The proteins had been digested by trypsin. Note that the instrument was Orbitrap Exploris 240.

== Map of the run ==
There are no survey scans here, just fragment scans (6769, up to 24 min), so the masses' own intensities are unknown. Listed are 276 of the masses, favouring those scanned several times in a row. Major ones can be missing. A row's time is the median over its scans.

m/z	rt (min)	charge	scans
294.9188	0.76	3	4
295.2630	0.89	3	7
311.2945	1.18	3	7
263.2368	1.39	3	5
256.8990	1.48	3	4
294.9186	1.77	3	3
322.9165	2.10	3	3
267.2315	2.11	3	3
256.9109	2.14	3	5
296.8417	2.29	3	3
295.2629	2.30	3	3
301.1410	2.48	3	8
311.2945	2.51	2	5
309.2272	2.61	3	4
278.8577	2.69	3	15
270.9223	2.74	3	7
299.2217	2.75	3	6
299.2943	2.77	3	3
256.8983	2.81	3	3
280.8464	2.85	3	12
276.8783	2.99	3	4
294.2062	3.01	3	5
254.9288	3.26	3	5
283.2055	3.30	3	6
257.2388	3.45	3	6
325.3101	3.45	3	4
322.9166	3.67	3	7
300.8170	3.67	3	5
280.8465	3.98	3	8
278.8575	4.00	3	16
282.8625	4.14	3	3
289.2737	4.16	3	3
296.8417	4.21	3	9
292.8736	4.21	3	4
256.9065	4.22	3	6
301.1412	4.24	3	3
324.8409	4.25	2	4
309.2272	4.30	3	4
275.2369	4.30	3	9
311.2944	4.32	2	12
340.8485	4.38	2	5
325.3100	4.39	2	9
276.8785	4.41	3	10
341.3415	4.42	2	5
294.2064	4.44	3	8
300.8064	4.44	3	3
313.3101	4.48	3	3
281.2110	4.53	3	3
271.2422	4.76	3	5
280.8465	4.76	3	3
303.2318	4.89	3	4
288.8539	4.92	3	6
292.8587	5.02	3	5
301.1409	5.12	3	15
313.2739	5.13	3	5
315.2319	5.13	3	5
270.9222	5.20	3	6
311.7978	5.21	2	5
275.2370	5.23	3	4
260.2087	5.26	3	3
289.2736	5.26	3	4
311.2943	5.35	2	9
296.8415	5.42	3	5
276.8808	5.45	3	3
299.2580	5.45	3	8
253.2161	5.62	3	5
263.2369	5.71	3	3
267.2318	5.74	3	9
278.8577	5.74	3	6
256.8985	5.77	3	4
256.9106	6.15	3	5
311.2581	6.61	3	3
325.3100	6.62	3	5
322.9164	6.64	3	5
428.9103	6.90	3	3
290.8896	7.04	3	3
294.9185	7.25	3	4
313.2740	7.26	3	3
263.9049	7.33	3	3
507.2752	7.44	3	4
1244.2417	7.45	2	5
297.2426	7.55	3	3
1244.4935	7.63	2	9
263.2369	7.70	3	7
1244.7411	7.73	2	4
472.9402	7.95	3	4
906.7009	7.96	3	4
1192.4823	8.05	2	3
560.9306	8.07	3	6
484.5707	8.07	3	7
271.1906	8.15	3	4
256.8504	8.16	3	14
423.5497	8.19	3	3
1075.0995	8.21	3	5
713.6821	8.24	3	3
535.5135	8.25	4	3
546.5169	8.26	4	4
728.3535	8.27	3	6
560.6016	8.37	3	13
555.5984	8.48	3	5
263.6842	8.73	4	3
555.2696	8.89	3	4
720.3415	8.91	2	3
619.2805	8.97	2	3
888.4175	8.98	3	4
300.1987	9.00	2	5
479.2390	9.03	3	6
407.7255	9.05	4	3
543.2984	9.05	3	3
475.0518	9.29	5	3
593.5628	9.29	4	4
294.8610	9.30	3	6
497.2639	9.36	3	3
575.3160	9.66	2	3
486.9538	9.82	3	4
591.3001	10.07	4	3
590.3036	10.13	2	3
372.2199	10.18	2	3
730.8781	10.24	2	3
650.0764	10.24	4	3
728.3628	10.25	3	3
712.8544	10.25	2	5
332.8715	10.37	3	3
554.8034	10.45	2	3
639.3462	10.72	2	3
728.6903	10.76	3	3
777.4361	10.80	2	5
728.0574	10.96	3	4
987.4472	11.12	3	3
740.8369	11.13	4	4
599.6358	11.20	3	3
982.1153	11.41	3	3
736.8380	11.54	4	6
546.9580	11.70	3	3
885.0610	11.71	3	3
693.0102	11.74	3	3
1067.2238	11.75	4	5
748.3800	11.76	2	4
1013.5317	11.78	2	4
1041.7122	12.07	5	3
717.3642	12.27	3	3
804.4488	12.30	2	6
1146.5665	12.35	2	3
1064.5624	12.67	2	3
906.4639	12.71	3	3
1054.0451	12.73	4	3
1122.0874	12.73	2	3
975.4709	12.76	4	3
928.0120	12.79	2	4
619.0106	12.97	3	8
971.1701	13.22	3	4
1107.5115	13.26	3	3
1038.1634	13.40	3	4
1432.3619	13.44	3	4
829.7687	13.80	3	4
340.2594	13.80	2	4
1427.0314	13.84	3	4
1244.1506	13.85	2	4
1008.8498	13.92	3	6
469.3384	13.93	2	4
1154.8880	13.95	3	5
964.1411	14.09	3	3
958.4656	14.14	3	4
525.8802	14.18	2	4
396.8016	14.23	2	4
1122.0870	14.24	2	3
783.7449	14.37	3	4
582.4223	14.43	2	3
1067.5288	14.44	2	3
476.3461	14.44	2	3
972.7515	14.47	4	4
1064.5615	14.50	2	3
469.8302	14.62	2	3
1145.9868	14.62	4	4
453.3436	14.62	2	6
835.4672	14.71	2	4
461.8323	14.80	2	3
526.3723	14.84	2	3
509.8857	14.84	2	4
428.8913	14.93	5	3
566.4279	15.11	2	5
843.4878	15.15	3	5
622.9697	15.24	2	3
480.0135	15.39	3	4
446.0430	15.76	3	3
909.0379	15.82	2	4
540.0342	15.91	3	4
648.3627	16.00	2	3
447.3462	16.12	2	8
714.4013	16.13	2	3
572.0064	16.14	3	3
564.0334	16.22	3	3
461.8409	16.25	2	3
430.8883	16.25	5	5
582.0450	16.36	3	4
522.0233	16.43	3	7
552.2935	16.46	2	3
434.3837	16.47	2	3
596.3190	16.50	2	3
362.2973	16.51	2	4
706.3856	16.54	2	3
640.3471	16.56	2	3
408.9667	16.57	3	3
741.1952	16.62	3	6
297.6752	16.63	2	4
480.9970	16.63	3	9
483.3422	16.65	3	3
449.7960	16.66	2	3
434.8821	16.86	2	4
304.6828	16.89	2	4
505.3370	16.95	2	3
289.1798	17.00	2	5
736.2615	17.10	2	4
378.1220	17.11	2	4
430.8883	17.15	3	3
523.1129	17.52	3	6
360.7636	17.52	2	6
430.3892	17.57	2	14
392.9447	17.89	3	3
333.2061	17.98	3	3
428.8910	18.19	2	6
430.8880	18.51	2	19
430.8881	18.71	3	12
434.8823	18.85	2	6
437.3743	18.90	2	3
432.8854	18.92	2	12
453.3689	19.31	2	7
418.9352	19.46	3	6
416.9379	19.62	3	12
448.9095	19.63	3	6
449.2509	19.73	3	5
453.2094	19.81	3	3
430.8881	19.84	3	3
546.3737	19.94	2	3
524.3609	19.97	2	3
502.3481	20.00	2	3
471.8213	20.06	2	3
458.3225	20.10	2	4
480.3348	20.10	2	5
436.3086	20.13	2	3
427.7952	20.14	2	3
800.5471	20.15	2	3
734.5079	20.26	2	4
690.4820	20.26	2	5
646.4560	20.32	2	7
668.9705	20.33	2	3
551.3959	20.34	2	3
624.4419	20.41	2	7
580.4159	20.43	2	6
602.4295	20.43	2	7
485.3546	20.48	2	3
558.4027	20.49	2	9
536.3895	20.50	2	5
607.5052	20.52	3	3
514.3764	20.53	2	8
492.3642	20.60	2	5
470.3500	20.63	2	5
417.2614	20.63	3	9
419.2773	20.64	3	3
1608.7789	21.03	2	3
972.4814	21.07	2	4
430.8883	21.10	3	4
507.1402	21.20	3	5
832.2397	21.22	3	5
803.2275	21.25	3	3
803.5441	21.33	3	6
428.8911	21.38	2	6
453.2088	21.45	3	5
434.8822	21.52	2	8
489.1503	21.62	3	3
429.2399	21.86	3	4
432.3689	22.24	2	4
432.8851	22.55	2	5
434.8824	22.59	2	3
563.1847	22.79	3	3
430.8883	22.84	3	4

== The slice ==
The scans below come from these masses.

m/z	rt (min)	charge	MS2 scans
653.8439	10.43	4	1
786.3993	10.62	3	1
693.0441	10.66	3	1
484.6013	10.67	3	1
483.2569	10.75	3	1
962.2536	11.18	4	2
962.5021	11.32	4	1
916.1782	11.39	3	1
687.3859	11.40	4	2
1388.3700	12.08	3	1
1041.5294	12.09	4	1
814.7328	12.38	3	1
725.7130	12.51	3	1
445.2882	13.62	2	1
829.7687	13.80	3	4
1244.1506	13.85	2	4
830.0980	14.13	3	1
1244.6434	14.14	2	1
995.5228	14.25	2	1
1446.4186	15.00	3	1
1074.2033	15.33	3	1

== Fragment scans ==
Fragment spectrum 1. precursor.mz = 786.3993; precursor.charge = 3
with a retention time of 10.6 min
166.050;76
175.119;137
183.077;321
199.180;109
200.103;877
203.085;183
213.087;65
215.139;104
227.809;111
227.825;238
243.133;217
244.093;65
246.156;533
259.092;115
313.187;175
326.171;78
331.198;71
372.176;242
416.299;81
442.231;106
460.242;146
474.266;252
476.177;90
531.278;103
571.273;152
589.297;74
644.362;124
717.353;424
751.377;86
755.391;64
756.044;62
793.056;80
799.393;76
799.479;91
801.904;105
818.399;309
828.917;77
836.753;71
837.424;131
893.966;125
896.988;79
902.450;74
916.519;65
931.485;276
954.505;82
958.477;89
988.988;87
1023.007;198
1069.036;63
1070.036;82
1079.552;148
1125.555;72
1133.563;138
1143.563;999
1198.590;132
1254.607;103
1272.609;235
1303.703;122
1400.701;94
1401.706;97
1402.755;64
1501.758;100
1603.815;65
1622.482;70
Top hit: AQLEEIATTKEPDLTGADLDAR, probability 0.99
Fragment ions: 175.119 = y1+, 183.077 = b2-NH3+, 200.103 = b2+, 213.087 = internal PD, 215.139 = internal LT, 243.133 = internal LE, 244.093 = internal GAD, 246.156 = y2+, 259.092 = internal EE, 313.187 = b3+, 326.171 = internal PDL, 331.198 = internal TTK, 372.176 = internal LEE, 442.231 = b4+, 460.242 = internal TTKE, 474.266 = y4+, 571.273 = b5+, 589.297 = y5+, 717.353 = y7+, 751.377 = y14++, 755.391 = b7+, 801.904 = y15++, 818.399 = y8+, 828.917 = y16-NH3++, 837.424 = y16++, 893.966 = y17++, 931.485 = y9+, 958.477 = y18++, 1023.007 = y19++, 1079.552 = y20++, 1125.555 = y11-H2O+, 1143.563 = y11+, 1254.607 = y12-H2O+, 1272.609 = y12+, 1400.701 = y13+, 1401.706 = y13+ iso1, 1501.758 = y14+

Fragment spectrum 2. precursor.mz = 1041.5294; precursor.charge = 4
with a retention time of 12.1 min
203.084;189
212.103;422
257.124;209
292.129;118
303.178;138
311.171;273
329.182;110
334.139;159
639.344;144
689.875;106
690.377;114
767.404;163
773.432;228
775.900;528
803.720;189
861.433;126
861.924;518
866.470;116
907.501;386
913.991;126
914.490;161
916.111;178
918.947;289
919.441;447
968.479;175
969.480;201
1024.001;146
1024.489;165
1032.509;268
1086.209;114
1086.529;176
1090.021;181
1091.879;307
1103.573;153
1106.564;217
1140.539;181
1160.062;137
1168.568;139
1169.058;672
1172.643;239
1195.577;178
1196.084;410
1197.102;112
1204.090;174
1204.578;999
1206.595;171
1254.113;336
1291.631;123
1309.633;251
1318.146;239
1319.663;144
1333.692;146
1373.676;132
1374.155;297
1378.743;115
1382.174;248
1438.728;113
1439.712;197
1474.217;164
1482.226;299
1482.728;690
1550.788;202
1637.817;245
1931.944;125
Top hit: VLQQQGTAQQTLNAYQWSYQPAETKQPIVLNFADQR, probability 0.60; something unlisted, probability 0.40
Fragment ions: 303.178 = y2+, 913.991 = y16++, 914.490 = y16++ iso1, 1172.643 = y10+, 1482.226 = y25-NH3++, 1482.728 = y25-NH3++ iso1

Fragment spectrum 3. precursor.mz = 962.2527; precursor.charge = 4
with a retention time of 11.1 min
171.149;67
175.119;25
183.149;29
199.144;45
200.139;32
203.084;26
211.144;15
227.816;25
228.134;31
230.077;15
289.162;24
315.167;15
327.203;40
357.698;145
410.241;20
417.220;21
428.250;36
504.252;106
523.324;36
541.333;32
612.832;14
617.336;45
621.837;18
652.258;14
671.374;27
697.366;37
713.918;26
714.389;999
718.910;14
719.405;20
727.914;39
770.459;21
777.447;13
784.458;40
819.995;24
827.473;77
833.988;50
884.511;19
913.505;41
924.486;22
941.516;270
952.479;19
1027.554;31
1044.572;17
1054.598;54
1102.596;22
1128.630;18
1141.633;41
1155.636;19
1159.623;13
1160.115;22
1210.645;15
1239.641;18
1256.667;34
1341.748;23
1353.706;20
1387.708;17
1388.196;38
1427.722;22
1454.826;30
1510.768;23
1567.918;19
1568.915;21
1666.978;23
Top hit: VVQTLKEDNKSVILVTGYTDNTGNDSINIPLSQNR, probability 0.99
Fragment ions: 171.149 = a2+, 175.119 = y1+, 183.149 = internal IP-CO, 199.144 = b2+, 200.139 = internal VQ-CO, 211.144 = internal IP, 228.134 = internal VQ, 230.077 = internal DN, 289.162 = y2+, 315.167 = internal SIN, 327.203 = b3+, 357.698 = y6++, 410.241 = b4-H2O+, 417.220 = y3+, 428.250 = b4+, 504.252 = y4+, 523.324 = b5-H2O+, 541.333 = b5+, 612.832 = b11-H2O++, 617.336 = y5+, 621.837 = b11++, 671.374 = b12++, 697.366 = y6-NH3+, 714.389 = y6+, 718.910 = b13-H2O++, 719.405 = b13-NH3++, 727.914 = b13++, 784.458 = b14++, 827.473 = y7+, 833.988 = b15++, 884.511 = b16++, 913.505 = b8+, 924.486 = y8-NH3+, 941.516 = y8+, 1054.598 = y9+, 1102.596 = b20++, 1141.633 = y10+, 1155.636 = b10+, 1159.623 = b21++, 1160.115 = b21++ iso1, 1239.641 = y11-NH3+, 1256.667 = y11+, 1341.748 = b12+, 1387.708 = b26-H2O++, 1388.196 = b26-NH3++, 1427.722 = y13+, 1454.826 = b13+, 1510.768 = y14-H2O+, 1567.918 = b14+, 1568.915 = b14+ iso1, 1666.978 = b15+

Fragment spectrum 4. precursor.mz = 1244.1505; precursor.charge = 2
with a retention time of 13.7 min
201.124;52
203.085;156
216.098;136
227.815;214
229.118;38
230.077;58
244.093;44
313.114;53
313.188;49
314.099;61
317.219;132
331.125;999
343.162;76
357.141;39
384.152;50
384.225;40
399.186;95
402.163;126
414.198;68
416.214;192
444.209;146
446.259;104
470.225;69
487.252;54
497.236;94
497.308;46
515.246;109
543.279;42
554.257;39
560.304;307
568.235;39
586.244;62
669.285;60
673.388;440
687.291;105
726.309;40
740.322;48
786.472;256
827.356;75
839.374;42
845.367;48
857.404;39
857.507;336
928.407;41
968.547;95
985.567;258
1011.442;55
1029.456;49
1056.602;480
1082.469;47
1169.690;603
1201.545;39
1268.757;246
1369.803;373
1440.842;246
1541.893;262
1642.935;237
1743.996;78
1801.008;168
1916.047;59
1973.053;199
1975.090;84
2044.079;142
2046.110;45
Top hit: TNDIAGDGTTTATVLAQAILNEGIK, probability 0.99
Fragment ions: 201.124 = internal TV, 216.098 = b2+, 229.118 = internal DI, 230.077 = internal ND, 244.093 = internal NE, 313.114 = b3-H2O+, 313.188 = internal LAQ, 314.099 = b3-NH3+, 317.219 = y3+, 331.125 = b3+, 343.162 = internal NDI, 384.225 = internal LAQA, 414.198 = internal NDIA, 416.214 = a4+, 444.209 = b4+, 446.259 = y4+, 487.252 = a5+, 497.236 = b5-H2O+, 515.246 = b5+, 543.279 = y5-NH3+, 554.257 = b6-H2O+, 560.304 = y5+, 669.285 = b7-H2O+, 673.388 = y6+, 687.291 = b7+, 726.309 = b8-H2O+, 786.472 = y7+, 827.356 = b9-H2O+, 845.367 = b9+, 857.507 = y8+, 928.407 = b10-H2O+, 968.547 = y9-NH3+, 985.567 = y9+, 1029.456 = b11-H2O+, 1056.602 = y10+, 1169.690 = y11+, 1268.757 = y12+, 1369.803 = y13+, 1440.842 = y14+, 1541.893 = y15+, 1642.935 = y16+, 1743.996 = y17+, 1801.008 = y18+, 1916.047 = y19+, 1973.053 = y20+, 2044.079 = y21+

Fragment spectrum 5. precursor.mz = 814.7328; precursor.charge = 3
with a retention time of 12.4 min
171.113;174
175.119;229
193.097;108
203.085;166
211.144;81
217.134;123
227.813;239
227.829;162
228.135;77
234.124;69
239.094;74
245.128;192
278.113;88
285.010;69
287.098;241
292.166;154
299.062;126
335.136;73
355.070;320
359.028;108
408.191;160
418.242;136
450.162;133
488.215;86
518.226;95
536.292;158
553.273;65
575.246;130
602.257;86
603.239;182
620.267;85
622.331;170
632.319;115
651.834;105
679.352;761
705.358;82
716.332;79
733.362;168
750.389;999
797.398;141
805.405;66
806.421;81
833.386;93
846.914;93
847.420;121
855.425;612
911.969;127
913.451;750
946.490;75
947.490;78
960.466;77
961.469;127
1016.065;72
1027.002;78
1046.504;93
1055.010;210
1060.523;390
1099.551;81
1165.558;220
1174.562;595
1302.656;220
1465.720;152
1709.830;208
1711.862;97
Top hit: LGYGNDLPFYKNFYAGGFGSVR, probability 0.99
Fragment ions: 171.113 = b2+, 175.119 = y1+, 211.144 = internal LP, 217.134 = internal PF-CO, 245.128 = internal PF, 278.113 = internal GYG, 287.098 = internal GND, 292.166 = internal YK, 335.136 = internal YGN, 408.191 = internal PFY, 418.242 = y4+, 450.162 = internal YGND, 488.215 = b5-NH3+, 553.273 = internal FYKN, 602.257 = b6-H2O+, 603.239 = b6-NH3+, 620.267 = b6+, 622.331 = y6+, 651.834 = y12++, 679.352 = y7+, 750.389 = y8+, 797.398 = internal PFYKNF, 846.914 = b14++, 847.420 = b14++ iso1, 855.425 = y15++, 911.969 = y16++, 913.451 = y9+, 1046.504 = y19-NH3++, 1055.010 = y19++, 1060.523 = y10+, 1174.562 = y11+, 1302.656 = y12+, 1465.720 = y13+, 1709.830 = y15+

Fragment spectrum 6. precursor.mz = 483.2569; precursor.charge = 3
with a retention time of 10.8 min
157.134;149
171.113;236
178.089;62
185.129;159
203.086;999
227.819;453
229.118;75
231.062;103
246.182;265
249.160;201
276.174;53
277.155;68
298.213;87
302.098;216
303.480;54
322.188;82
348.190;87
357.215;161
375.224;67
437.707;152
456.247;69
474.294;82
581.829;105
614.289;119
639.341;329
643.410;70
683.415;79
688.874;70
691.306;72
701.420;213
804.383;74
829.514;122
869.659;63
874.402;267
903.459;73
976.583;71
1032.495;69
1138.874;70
Top hit: YLALIPYTDNHK, probability 0.70; something unlisted, probability 0.30
Fragment ions: 249.160 = a2+, 277.155 = b2+, 348.190 = b3+, 437.707 = y7++, 614.289 = y5+, 874.402 = y7+

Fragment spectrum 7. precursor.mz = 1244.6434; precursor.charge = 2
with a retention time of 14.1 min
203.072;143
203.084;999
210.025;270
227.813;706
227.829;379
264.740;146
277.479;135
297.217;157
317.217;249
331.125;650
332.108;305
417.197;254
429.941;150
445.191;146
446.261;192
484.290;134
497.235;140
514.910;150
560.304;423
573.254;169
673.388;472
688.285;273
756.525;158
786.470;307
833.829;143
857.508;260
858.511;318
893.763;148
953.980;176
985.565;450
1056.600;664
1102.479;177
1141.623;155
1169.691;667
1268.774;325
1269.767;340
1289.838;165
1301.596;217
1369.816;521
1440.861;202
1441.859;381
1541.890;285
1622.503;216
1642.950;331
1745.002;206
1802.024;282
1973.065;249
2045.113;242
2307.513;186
Relative to scan 4, this peptide measures about 0.99 Da heavier. Shared peaks include that scan's y10+, y11+, y12+, y13+, y14+, y15+, y16+ and y20+. Shifted by that mass: scan 4's b3+ to 332.108, b4+ to 445.191, b7+ to 688.285.
Top hit: TN[+0.9840]DIAGDGTTTATVLAQAILNEGIK, probability 0.90
Fragment ions: 317.217 = y3+, 331.125 = internal GDGT, 332.108 = b3+, 417.197 = a4+, 445.191 = b4+, 446.261 = y4+, 560.304 = y5+, 573.254 = b6+, 673.388 = y6+, 688.285 = b7+, 786.470 = y7+, 857.508 = y8+, 985.565 = y9+, 1056.600 = y10+, 1169.691 = y11+, 1268.774 = y12+, 1269.767 = y12+ iso1, 1301.596 = b14-H2O+, 1369.816 = y13+, 1440.861 = y14+, 1541.890 = y15+, 1642.950 = y16+, 1973.065 = y20+

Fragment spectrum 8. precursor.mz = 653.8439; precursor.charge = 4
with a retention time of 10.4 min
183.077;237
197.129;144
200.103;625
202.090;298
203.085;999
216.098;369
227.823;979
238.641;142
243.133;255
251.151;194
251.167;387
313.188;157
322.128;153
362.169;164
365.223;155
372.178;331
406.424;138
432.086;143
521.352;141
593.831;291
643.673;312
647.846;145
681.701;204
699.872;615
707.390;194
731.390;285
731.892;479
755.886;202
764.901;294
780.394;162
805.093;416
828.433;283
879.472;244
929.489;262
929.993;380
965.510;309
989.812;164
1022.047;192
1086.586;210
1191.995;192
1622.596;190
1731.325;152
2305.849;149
Compared with scan 1, the neutral mass is about 255.17 Da heavier. Recurring here: that scan's b2+ and b3+. Shifted by that mass, divided by the ion's charge: that scan's y15++ to 929.489 (y17++ here).
Top hit: AQLEEIATTKEPDLTGADLDARVR, probability 0.90
Fragment ions: 183.077 = b2-NH3+, 200.103 = b2+, 251.167 = y4++, 313.188 = b3+, 365.223 = y6++, 372.178 = internal LEE, 593.831 = y11++, 643.673 = y18+++, 699.872 = y13++, 755.886 = y14-NH3++, 780.394 = b22+++, 805.093 = y22+++, 828.433 = y15++, 929.489 = y17++, 929.993 = y17++ iso1

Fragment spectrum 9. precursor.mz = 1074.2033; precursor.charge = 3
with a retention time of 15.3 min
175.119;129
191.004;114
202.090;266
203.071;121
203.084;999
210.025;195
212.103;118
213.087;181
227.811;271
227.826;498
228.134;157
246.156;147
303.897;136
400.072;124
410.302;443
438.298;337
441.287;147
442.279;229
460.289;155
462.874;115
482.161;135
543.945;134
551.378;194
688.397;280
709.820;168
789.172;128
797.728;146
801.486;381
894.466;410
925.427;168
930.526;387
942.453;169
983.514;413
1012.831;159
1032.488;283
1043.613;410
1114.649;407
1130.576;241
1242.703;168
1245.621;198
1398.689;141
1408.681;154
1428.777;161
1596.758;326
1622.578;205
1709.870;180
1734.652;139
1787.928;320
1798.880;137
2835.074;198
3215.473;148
Top hit: NLGVDTDNLYISQPDFGEQALEIVETIAR, probability 0.90
Fragment ions: 175.119 = y1+, 228.134 = b2+, 246.156 = y2+, 442.279 = y4-H2O+, 460.289 = y4+, 688.397 = y6+, 801.486 = y7+, 894.466 = y16++, 925.427 = b9-NH3+, 930.526 = y8+, 942.453 = b9+, 1043.613 = y9+, 1114.649 = y10+, 1242.703 = y11+, 1428.777 = y13+, 1787.928 = y16+

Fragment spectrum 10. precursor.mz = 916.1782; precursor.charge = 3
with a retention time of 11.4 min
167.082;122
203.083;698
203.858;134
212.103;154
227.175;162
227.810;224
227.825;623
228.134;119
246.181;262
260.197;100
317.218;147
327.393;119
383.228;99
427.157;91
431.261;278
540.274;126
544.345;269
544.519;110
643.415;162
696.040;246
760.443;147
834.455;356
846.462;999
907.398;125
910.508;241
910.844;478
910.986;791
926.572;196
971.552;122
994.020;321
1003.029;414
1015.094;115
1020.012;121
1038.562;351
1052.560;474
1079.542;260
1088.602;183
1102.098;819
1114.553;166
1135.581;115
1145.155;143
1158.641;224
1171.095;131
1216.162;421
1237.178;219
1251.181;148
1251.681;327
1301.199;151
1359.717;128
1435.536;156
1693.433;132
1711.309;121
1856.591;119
Top hit: RAIEAPLRQIVSNAGDEPSVVINAVK, probability 0.90
Fragment ions: 228.134 = internal IN, 246.181 = y2+, 317.218 = y3+, 383.228 = internal PSVV, 431.261 = y4+, 544.345 = y5+, 643.415 = y6+, 760.443 = b14++, 846.462 = b16++, 910.508 = p-NH3+++, 910.844 = p-NH3+++ iso1, 910.986 = b17++, 926.572 = y9+, 994.020 = b19-H2O++, 1003.029 = b19++, 1052.560 = b20++, 1102.098 = b21++, 1158.641 = b22++, 1251.181 = b24++, 1251.681 = y24-NH3++

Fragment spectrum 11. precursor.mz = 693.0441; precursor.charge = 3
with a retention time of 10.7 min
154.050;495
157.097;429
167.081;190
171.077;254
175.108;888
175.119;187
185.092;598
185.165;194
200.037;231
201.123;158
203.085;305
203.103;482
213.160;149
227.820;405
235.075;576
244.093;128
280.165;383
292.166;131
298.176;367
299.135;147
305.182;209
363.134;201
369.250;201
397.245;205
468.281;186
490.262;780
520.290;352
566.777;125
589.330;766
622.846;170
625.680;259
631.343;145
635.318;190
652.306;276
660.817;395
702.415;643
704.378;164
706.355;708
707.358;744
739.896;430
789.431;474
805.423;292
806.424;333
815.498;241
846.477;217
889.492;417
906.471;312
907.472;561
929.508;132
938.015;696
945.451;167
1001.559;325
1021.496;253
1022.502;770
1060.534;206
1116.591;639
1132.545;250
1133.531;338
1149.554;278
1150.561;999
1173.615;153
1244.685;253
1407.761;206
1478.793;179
Top hit: TTPSIVAYKDGEILVGQSAK, probability 0.99
Fragment ions: 175.108 = a2+, 185.092 = b2-H2O+, 201.123 = y2-NH3+, 203.103 = b2+, 280.165 = internal PSI-H2O, 298.176 = internal PSI, 305.182 = y3+, 397.245 = internal PSIV, 468.281 = internal PSIVA, 490.262 = y5+, 589.330 = y6+, 622.846 = y12++, 625.680 = y18+++, 631.343 = internal PSIVAY, 702.415 = y7+, 704.378 = y13++, 739.896 = y14++, 789.431 = y15++, 815.498 = y8+, 889.492 = y17++, 929.508 = y18-NH3++, 938.015 = y18++, 1001.559 = y10+, 1116.591 = y11+, 1244.685 = y12+, 1478.793 = y14+
Looks chimeric with: SM[+15.9949]QDTVADMLTR [z=2] - 175.119 = y1+, 235.075 = b2+, 363.134 = b3+, 520.290 = y4+, 635.318 = y5+, 706.355 = y6+, 805.423 = y7+, 906.471 = y8+, 1021.496 = y9+, 1149.554 = y10+

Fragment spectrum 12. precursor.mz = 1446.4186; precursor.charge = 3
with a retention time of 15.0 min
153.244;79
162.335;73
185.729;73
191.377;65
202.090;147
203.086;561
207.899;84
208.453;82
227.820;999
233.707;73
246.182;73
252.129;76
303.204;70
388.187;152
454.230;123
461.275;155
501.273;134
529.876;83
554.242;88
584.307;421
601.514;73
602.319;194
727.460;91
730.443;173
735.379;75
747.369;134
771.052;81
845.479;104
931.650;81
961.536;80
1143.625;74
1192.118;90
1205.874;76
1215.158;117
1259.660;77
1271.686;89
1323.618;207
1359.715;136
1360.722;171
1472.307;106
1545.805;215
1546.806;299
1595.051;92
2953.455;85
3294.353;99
Top hit: no reliable match

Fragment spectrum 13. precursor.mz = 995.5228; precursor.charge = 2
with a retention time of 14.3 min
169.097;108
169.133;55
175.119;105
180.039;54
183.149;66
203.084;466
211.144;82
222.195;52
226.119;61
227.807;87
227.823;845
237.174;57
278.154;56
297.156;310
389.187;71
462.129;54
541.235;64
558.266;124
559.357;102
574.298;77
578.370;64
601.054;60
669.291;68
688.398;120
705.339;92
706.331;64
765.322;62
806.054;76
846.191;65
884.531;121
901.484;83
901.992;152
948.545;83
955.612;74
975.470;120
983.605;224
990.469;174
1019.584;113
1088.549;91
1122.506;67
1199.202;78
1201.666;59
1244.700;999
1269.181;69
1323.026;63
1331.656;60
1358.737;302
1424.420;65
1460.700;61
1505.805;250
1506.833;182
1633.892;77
Top hit: STPAQFNPQAFIELALSR, probability 0.99
Fragment ions: 175.119 = y1+, 297.156 = internal PAQ, 558.266 = internal PAQFN, 559.357 = y5+, 688.398 = y6+, 901.484 = y16++, 901.992 = y16++ iso1, 948.545 = y8+, 1019.584 = y9+, 1244.700 = y11+, 1358.737 = y12+, 1505.805 = y13+, 1633.892 = y14+

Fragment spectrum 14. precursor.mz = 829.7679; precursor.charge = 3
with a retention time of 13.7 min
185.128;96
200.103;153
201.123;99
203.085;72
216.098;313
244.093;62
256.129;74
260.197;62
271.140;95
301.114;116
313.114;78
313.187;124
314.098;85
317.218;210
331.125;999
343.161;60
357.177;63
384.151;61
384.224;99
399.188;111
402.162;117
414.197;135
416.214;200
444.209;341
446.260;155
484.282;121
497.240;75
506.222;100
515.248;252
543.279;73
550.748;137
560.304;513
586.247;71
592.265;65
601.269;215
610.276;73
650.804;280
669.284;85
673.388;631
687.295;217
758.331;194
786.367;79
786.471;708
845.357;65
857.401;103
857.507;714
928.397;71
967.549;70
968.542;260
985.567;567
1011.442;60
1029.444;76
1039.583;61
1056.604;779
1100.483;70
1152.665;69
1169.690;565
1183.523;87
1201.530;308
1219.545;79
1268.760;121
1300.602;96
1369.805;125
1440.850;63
The same neutral mass as scan 4, in a different charge state and at about the same time. Shared peaks include that scan's y7+, y8+, y9+, y10+, y11+, y12+, y13+ and y14+.
Top hit: TNDIAGDGTTTATVLAQAILNEGIK, probability 0.99
Fragment ions: 185.128 = internal IA, 200.103 = internal AQ, 201.123 = internal TV, 216.098 = b2+, 244.093 = internal NE, 260.197 = y2+, 271.140 = internal AQA, 301.114 = internal NEG, 313.114 = b3-H2O+, 313.187 = internal LAQ, 314.098 = b3-NH3+, 317.218 = y3+, 331.125 = b3+, 343.161 = internal NDI, 357.177 = internal LNE, 384.224 = internal LAQA, 414.197 = internal NDIA, 416.214 = a4+, 444.209 = b4+, 446.260 = y4+, 484.282 = y9-H2O++, 497.240 = b5-H2O+, 515.248 = b5+, 543.279 = y5-NH3+, 560.304 = y5+, 669.284 = b7-H2O+, 673.388 = y6+, 687.295 = b7+, 786.471 = y7+, 845.357 = b9+, 857.507 = y8+, 928.397 = b10-H2O+, 967.549 = y9-H2O+, 968.542 = y9-NH3+, 985.567 = y9+, 1029.444 = b11-H2O+, 1039.583 = y10-NH3+, 1056.604 = y10+, 1100.483 = b12-H2O+, 1152.665 = y11-NH3+, 1169.690 = y11+, 1201.530 = b13-H2O+, 1219.545 = b13+, 1268.760 = y12+, 1300.602 = b14-H2O+, 1369.805 = y13+, 1440.850 = y14+

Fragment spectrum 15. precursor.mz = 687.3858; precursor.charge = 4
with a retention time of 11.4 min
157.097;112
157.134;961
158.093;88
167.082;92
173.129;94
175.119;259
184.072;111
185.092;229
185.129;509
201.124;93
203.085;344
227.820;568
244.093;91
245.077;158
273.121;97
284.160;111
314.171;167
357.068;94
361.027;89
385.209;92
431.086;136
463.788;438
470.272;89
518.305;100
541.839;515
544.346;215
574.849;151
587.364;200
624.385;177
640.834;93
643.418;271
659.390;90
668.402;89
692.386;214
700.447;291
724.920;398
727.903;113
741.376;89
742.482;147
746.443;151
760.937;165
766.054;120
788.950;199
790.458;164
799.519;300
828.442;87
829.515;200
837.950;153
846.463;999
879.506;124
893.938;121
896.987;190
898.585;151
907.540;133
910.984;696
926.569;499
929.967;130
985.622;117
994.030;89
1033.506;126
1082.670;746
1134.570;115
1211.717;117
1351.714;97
The same neutral mass as scan 10, in a different charge state and at about the same time. Shared peaks include scan 10's b16++, b17++, y5+, y6+ and y9+.
Top hit: RAIEAPLRQIVSNAGDEPSVVINAVK, probability 0.99
Fragment ions: 244.093 = internal AGD, 273.121 = internal SNA, 284.160 = internal PSV, 314.171 = internal AIE, 385.209 = internal AIEA, 463.788 = y9++, 470.272 = b4+, 518.305 = b9++, 544.346 = y5+, 574.849 = b10++, 624.385 = b11++, 643.418 = y6+, 659.390 = b12-NH3++, 724.920 = b13++, 741.376 = y15-H2O++, 742.482 = y7+, 788.950 = b15++, 829.515 = y8+, 837.950 = b16-NH3++, 846.463 = b16++, 907.540 = b8+, 910.984 = b17++, 926.569 = y9+, 994.030 = b19-H2O++

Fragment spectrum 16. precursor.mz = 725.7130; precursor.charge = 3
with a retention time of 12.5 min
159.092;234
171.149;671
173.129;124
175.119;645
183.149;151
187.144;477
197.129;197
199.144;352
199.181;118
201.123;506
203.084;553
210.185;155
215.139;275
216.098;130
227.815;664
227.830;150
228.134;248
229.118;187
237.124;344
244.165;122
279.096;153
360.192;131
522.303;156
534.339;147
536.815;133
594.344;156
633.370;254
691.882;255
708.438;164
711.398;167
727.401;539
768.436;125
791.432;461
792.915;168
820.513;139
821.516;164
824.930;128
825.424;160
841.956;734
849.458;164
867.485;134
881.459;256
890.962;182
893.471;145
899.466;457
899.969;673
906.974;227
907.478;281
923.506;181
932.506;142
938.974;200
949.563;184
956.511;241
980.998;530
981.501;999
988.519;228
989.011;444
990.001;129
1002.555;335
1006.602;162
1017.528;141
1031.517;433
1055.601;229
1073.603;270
Top hit: ITYDTQAYFPLGRDFVLR, probability 0.99
Fragment ions: 175.119 = y1+, 187.144 = a2+, 197.129 = b2-H2O+, 215.139 = b2+, 360.192 = b3-H2O+, 534.339 = y4+, 536.815 = y9++, 691.882 = y11++, 727.401 = y12++, 791.432 = y13++, 841.956 = y14++, 890.962 = y15-NH3++, 899.466 = y15++, 899.969 = y15++ iso1, 980.998 = y16++, 981.501 = y16++ iso1, 1031.517 = y17++, 1055.601 = y9-NH3+

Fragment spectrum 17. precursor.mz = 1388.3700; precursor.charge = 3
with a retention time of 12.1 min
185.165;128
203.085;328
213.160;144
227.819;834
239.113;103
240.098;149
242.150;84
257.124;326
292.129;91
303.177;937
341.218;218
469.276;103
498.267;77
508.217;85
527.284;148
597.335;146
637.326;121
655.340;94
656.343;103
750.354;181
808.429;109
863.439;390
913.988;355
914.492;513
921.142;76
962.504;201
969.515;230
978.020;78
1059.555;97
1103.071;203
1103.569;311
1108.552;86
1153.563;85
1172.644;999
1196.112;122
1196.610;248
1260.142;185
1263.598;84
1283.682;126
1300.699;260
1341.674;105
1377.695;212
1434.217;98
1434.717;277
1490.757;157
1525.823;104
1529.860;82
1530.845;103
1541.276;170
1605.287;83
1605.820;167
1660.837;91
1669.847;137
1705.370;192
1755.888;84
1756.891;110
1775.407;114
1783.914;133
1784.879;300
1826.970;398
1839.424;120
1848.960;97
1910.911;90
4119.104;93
Top hit: VLQQQGTAQQTLNAYQWSYQPAETKQPIVLNFADQR, probability 0.99
Fragment ions: 185.165 = a2+, 213.160 = b2+, 242.150 = internal LQ, 257.124 = internal QQ, 292.129 = internal YQ, 303.177 = y2+, 341.218 = b3+, 469.276 = b4+, 498.267 = internal LQQQ, 527.284 = internal PAETK, 597.335 = b5+, 637.326 = b6-NH3+, 655.340 = internal PAETKQ, 750.354 = y6+, 808.429 = b8-H2O+, 863.439 = y7+, 913.988 = y16++, 914.492 = y16++ iso1, 962.504 = y8+, 969.515 = y17-NH3++, 978.020 = y17++, 1059.555 = y18++, 1103.071 = y19++, 1103.569 = y19++ iso1, 1172.644 = y10+, 1196.112 = y20++, 1196.610 = y20++ iso1, 1260.142 = y21++, 1283.682 = y11-NH3+, 1300.699 = y11+, 1341.674 = y22++, 1434.217 = y24++, 1434.717 = y24++ iso1, 1490.757 = y25++, 1529.860 = y13+, 1541.276 = y26++, 1605.287 = y27++, 1660.837 = y28-NH3++, 1755.888 = b16-NH3+, 1756.891 = b16-NH3+ iso1, 1783.914 = y31++, 1826.970 = y16+, 1839.424 = y32-NH3++

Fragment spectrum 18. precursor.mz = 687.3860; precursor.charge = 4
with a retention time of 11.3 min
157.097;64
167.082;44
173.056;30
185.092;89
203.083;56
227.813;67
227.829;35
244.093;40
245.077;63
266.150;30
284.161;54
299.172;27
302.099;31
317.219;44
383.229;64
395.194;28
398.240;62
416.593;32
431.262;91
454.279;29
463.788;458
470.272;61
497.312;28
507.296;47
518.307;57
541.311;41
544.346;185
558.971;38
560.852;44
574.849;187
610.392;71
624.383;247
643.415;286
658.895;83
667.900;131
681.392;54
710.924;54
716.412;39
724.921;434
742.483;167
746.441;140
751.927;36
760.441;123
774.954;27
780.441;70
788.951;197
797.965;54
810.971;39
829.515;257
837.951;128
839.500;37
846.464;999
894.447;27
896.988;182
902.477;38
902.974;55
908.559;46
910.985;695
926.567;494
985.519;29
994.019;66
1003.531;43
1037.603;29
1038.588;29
The same precursor as scan 15 and at about the same time. Recurring here: scan 15's b16++, b17++, y5+, y6+, y7+, y8+, y9+ and y9++.
Top hit: RAIEAPLRQIVSNAGDEPSVVINAVK, probability 0.99
Fragment ions: 157.097 = internal PS-CO, 167.082 = internal PS-H2O, 173.056 = internal GD, 185.092 = internal PS, 244.093 = internal AGD, 245.077 = internal DE, 266.150 = internal PSV-H2O, 284.161 = internal PSV, 299.172 = internal INA, 302.099 = internal GDE, 317.219 = y3+, 383.229 = internal PSVV, 398.240 = internal VINA, 416.593 = b11+++, 431.262 = y4+, 454.279 = b8++, 463.788 = y9++, 470.272 = b4+, 507.296 = b14+++, 518.307 = b9++, 541.311 = b5+, 544.346 = y5+, 574.849 = b10++, 624.383 = b11++, 643.415 = y6+, 658.895 = b12-H2O++, 667.900 = b12++, 716.412 = b13-NH3++, 724.921 = b13++, 742.483 = y7+, 751.927 = b14-NH3++, 760.441 = b14++, 780.441 = b15-NH3++, 788.951 = b15++, 829.515 = y8+, 837.951 = b16-NH3++, 846.464 = b16++, 902.477 = b17-NH3++, 902.974 = b17-NH3++ iso1, 908.559 = y9-H2O+, 910.985 = b17++, 926.567 = y9+, 994.019 = b19-H2O++, 1037.603 = y10-H2O+, 1038.588 = y10-NH3+

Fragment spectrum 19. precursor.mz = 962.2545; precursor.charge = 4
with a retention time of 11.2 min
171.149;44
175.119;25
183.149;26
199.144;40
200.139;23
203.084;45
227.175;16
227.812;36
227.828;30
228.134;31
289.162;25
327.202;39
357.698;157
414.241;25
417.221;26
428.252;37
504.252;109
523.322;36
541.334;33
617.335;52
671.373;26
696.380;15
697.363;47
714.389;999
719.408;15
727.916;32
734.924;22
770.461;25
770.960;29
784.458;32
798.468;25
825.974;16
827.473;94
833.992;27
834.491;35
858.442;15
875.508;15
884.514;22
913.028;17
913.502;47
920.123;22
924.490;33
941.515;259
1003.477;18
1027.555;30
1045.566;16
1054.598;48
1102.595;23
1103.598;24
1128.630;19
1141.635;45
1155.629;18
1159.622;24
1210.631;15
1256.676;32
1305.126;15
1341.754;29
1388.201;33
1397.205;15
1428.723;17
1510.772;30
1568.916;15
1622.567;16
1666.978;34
The same precursor as scan 3 and at about the same time. The peaks in common include that scan's y4+, y5+, y6+, y6++, y7+, y8+, y9+ and y10+.
Top hit: VVQTLKEDNKSVILVTGYTDNTGNDSINIPLSQNR, probability 0.99
Fragment ions: 171.149 = a2+, 175.119 = y1+, 199.144 = b2+, 200.139 = internal VQ-CO, 227.175 = internal IL, 228.134 = internal VQ, 289.162 = y2+, 327.202 = b3+, 357.698 = y6++, 414.241 = y7++, 417.221 = y3+, 428.252 = b4+, 504.252 = y4+, 523.322 = b5-H2O+, 541.334 = b5+, 617.335 = y5+, 671.373 = b12++, 696.380 = y6-H2O+, 697.363 = y6-NH3+, 714.389 = y6+, 719.408 = b13-NH3++, 727.916 = b13++, 784.458 = b14++, 798.468 = b7+, 827.473 = y7+, 833.992 = b15++, 834.491 = b15++ iso1, 875.508 = b16-H2O++, 884.514 = b16++, 913.028 = b17++, 913.502 = b8+, 924.490 = y8-NH3+, 941.515 = y8+, 1054.598 = y9+, 1102.595 = b20++, 1141.635 = y10+, 1155.629 = b10+, 1159.622 = b21++, 1388.201 = b26-NH3++, 1510.772 = y14-H2O+, 1666.978 = b15+

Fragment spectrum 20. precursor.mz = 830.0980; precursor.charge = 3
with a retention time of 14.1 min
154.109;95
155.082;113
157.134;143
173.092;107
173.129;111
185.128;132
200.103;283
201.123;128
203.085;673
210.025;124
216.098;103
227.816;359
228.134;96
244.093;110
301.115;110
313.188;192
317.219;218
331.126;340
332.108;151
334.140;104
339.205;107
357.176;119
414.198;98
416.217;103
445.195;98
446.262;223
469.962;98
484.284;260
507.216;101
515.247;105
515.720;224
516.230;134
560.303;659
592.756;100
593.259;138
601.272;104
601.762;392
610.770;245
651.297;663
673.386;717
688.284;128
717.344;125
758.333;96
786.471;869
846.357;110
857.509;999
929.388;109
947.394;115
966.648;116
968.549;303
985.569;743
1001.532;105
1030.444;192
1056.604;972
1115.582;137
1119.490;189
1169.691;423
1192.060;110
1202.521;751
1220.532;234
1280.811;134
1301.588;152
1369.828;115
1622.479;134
The same neutral mass as scan 7, in a different charge state and at about the same time. Shared peaks include scan 7's y5+, y6+, y7+, y8+, y9+, y10+, y11+ and y13+.
Top hit: TN[+0.9840]DIAGDGTTTATVLAQAILNEGIK, probability 0.75; something unlisted, probability 0.25
Fragment ions: 155.082 = internal TA-H2O, 157.134 = internal IA-CO, 173.092 = internal TA, 173.129 = internal TV-CO, 185.128 = internal IA, 200.103 = internal AQ, 201.123 = internal TV, 216.098 = internal NE-CO, 228.134 = internal LN, 244.093 = internal NE, 301.115 = internal NEG, 313.188 = internal LAQ, 317.219 = y3+, 331.126 = internal GDGT, 332.108 = b3+, 357.176 = internal LNE, 414.198 = internal LNEG, 445.195 = b4+, 446.262 = y4+, 484.284 = y9-H2O++, 516.230 = b5+, 560.303 = y5+, 673.386 = y6+, 688.284 = b7+, 786.471 = y7+, 846.357 = b9+, 857.509 = y8+, 929.388 = b10-H2O+, 947.394 = b10+, 968.549 = y9-NH3+, 985.569 = y9+, 1030.444 = b11-H2O+, 1056.604 = y10+, 1119.490 = b12+, 1169.691 = y11+, 1202.521 = b13-H2O+, 1220.532 = b13+, 1301.588 = b14-H2O+, 1369.828 = y13+

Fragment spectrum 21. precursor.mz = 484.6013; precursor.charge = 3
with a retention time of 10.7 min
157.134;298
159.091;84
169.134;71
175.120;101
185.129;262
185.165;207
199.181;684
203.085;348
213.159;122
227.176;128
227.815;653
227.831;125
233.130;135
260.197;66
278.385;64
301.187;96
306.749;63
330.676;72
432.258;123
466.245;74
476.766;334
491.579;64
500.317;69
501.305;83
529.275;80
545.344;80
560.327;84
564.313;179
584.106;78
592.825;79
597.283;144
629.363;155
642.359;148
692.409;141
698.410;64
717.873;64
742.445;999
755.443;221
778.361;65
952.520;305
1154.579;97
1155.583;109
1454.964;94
Top hit: IALSDPYFIERK, probability 0.99
Fragment ions: 157.134 = a2+, 185.129 = b2+, 432.258 = y3+, 476.766 = y7++, 545.344 = y4+, 692.409 = y5+, 952.520 = y7+, 1154.579 = y9+, 1155.583 = y9+ iso1
Looks chimeric with: LILQSLGPK [z=2] - 227.176 = b2+, 301.187 = y3+, 501.305 = y5+, 629.363 = y6+, 742.445 = y7+

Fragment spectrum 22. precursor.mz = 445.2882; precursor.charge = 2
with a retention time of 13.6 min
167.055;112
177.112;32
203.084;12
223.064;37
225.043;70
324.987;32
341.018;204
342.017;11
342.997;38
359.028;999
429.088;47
Top hit: IILSSTKK, probability 0.60; something unlisted, probability 0.40
Fragment ions: -

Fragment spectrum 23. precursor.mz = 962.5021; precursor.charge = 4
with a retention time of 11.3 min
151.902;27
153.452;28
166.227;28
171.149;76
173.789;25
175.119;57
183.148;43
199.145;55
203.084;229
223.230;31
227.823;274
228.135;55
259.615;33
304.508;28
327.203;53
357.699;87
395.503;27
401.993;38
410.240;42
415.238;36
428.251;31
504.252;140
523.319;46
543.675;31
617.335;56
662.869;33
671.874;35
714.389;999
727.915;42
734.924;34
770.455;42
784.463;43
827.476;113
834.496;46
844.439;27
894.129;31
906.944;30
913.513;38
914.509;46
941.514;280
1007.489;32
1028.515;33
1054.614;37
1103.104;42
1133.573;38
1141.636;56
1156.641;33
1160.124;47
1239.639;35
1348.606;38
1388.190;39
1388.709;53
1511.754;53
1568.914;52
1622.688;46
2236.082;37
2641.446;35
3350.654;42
Relative to scan 19, the neutral mass is about 0.99 Da heavier. The peaks in common include that scan's y4+, y5+, y6+, y6++, y7+, y8+, y9+ and y10+. Shifted by that mass, divided by the ion's charge: scan 19's b10+ to 1156.641, b12++ to 671.874, b15++ to 834.496, b20++ to 1103.104, b21++ to 1160.124.
Top hit: VVQTLKEDN[+0.9840]KSVILVTGYTDNTGNDSINIPLSQNR, probability 0.50; VVQTLKEDNKSVILVTGYTDNTGNDSINIPLSQNR via the M+1 peak, probability 0.25; VVQTLKEDNKSVILVTGYTDN[+0.9840]TGNDSINIPLSQNR, probability 0.10
Fragment ions (best match): 171.149 = a2+, 175.119 = y1+, 199.145 = b2+, 228.135 = internal VQ, 327.203 = b3+, 357.699 = y6++, 410.240 = b4-H2O+, 428.251 = b4+, 504.252 = y4+, 523.319 = b5-H2O+, 617.335 = y5+, 662.869 = b12-H2O++, 671.874 = b12++, 714.389 = y6+, 827.476 = y7+, 834.496 = b15++, 913.513 = b8+, 941.514 = y8+, 1007.489 = b28+++, 1028.515 = b9+, 1054.614 = y9+, 1103.104 = b20++, 1141.636 = y10+, 1156.641 = b10+, 1160.124 = b21++, 1239.639 = y11-NH3+, 1388.190 = b26-H2O++, 1511.754 = y14-NH3+, 1568.914 = b14+

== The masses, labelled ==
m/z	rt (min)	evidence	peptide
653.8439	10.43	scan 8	AQLEEIATTKEPDLTGADLDARVR
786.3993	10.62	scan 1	AQLEEIATTKEPDLTGADLDAR
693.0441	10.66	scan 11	TTPSIVAYKDGEILVGQSAK
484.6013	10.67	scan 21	IALSDPYFIERK
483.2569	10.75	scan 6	YLALIPYTDNHK (uncertain)
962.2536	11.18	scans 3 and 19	VVQTLKEDNKSVILVTGYTDNTGNDSINIPLSQNR
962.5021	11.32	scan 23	VVQTLKEDN[+0.9840]KSVILVTGYTDNTGNDSINIPLSQNR (modification uncertain)
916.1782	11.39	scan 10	RAIEAPLRQIVSNAGDEPSVVINAVK
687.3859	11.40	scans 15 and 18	RAIEAPLRQIVSNAGDEPSVVINAVK
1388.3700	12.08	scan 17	VLQQQGTAQQTLNAYQWSYQPAETKQPIVLNFADQR
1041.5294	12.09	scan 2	VLQQQGTAQQTLNAYQWSYQPAETKQPIVLNFADQR (uncertain)
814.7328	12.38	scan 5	LGYGNDLPFYKNFYAGGFGSVR
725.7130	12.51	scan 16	ITYDTQAYFPLGRDFVLR
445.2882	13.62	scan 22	IILSSTKK (uncertain)
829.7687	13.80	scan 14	TNDIAGDGTTTATVLAQAILNEGIK
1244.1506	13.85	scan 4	TNDIAGDGTTTATVLAQAILNEGIK
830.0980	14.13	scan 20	TN[+0.9840]DIAGDGTTTATVLAQAILNEGIK (uncertain)
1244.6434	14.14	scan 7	TN[+0.9840]DIAGDGTTTATVLAQAILNEGIK
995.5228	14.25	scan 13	STPAQFNPQAFIELALSR
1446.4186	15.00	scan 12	unlabelled
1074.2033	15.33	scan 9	NLGVDTDNLYISQPDFGEQALEIVETIAR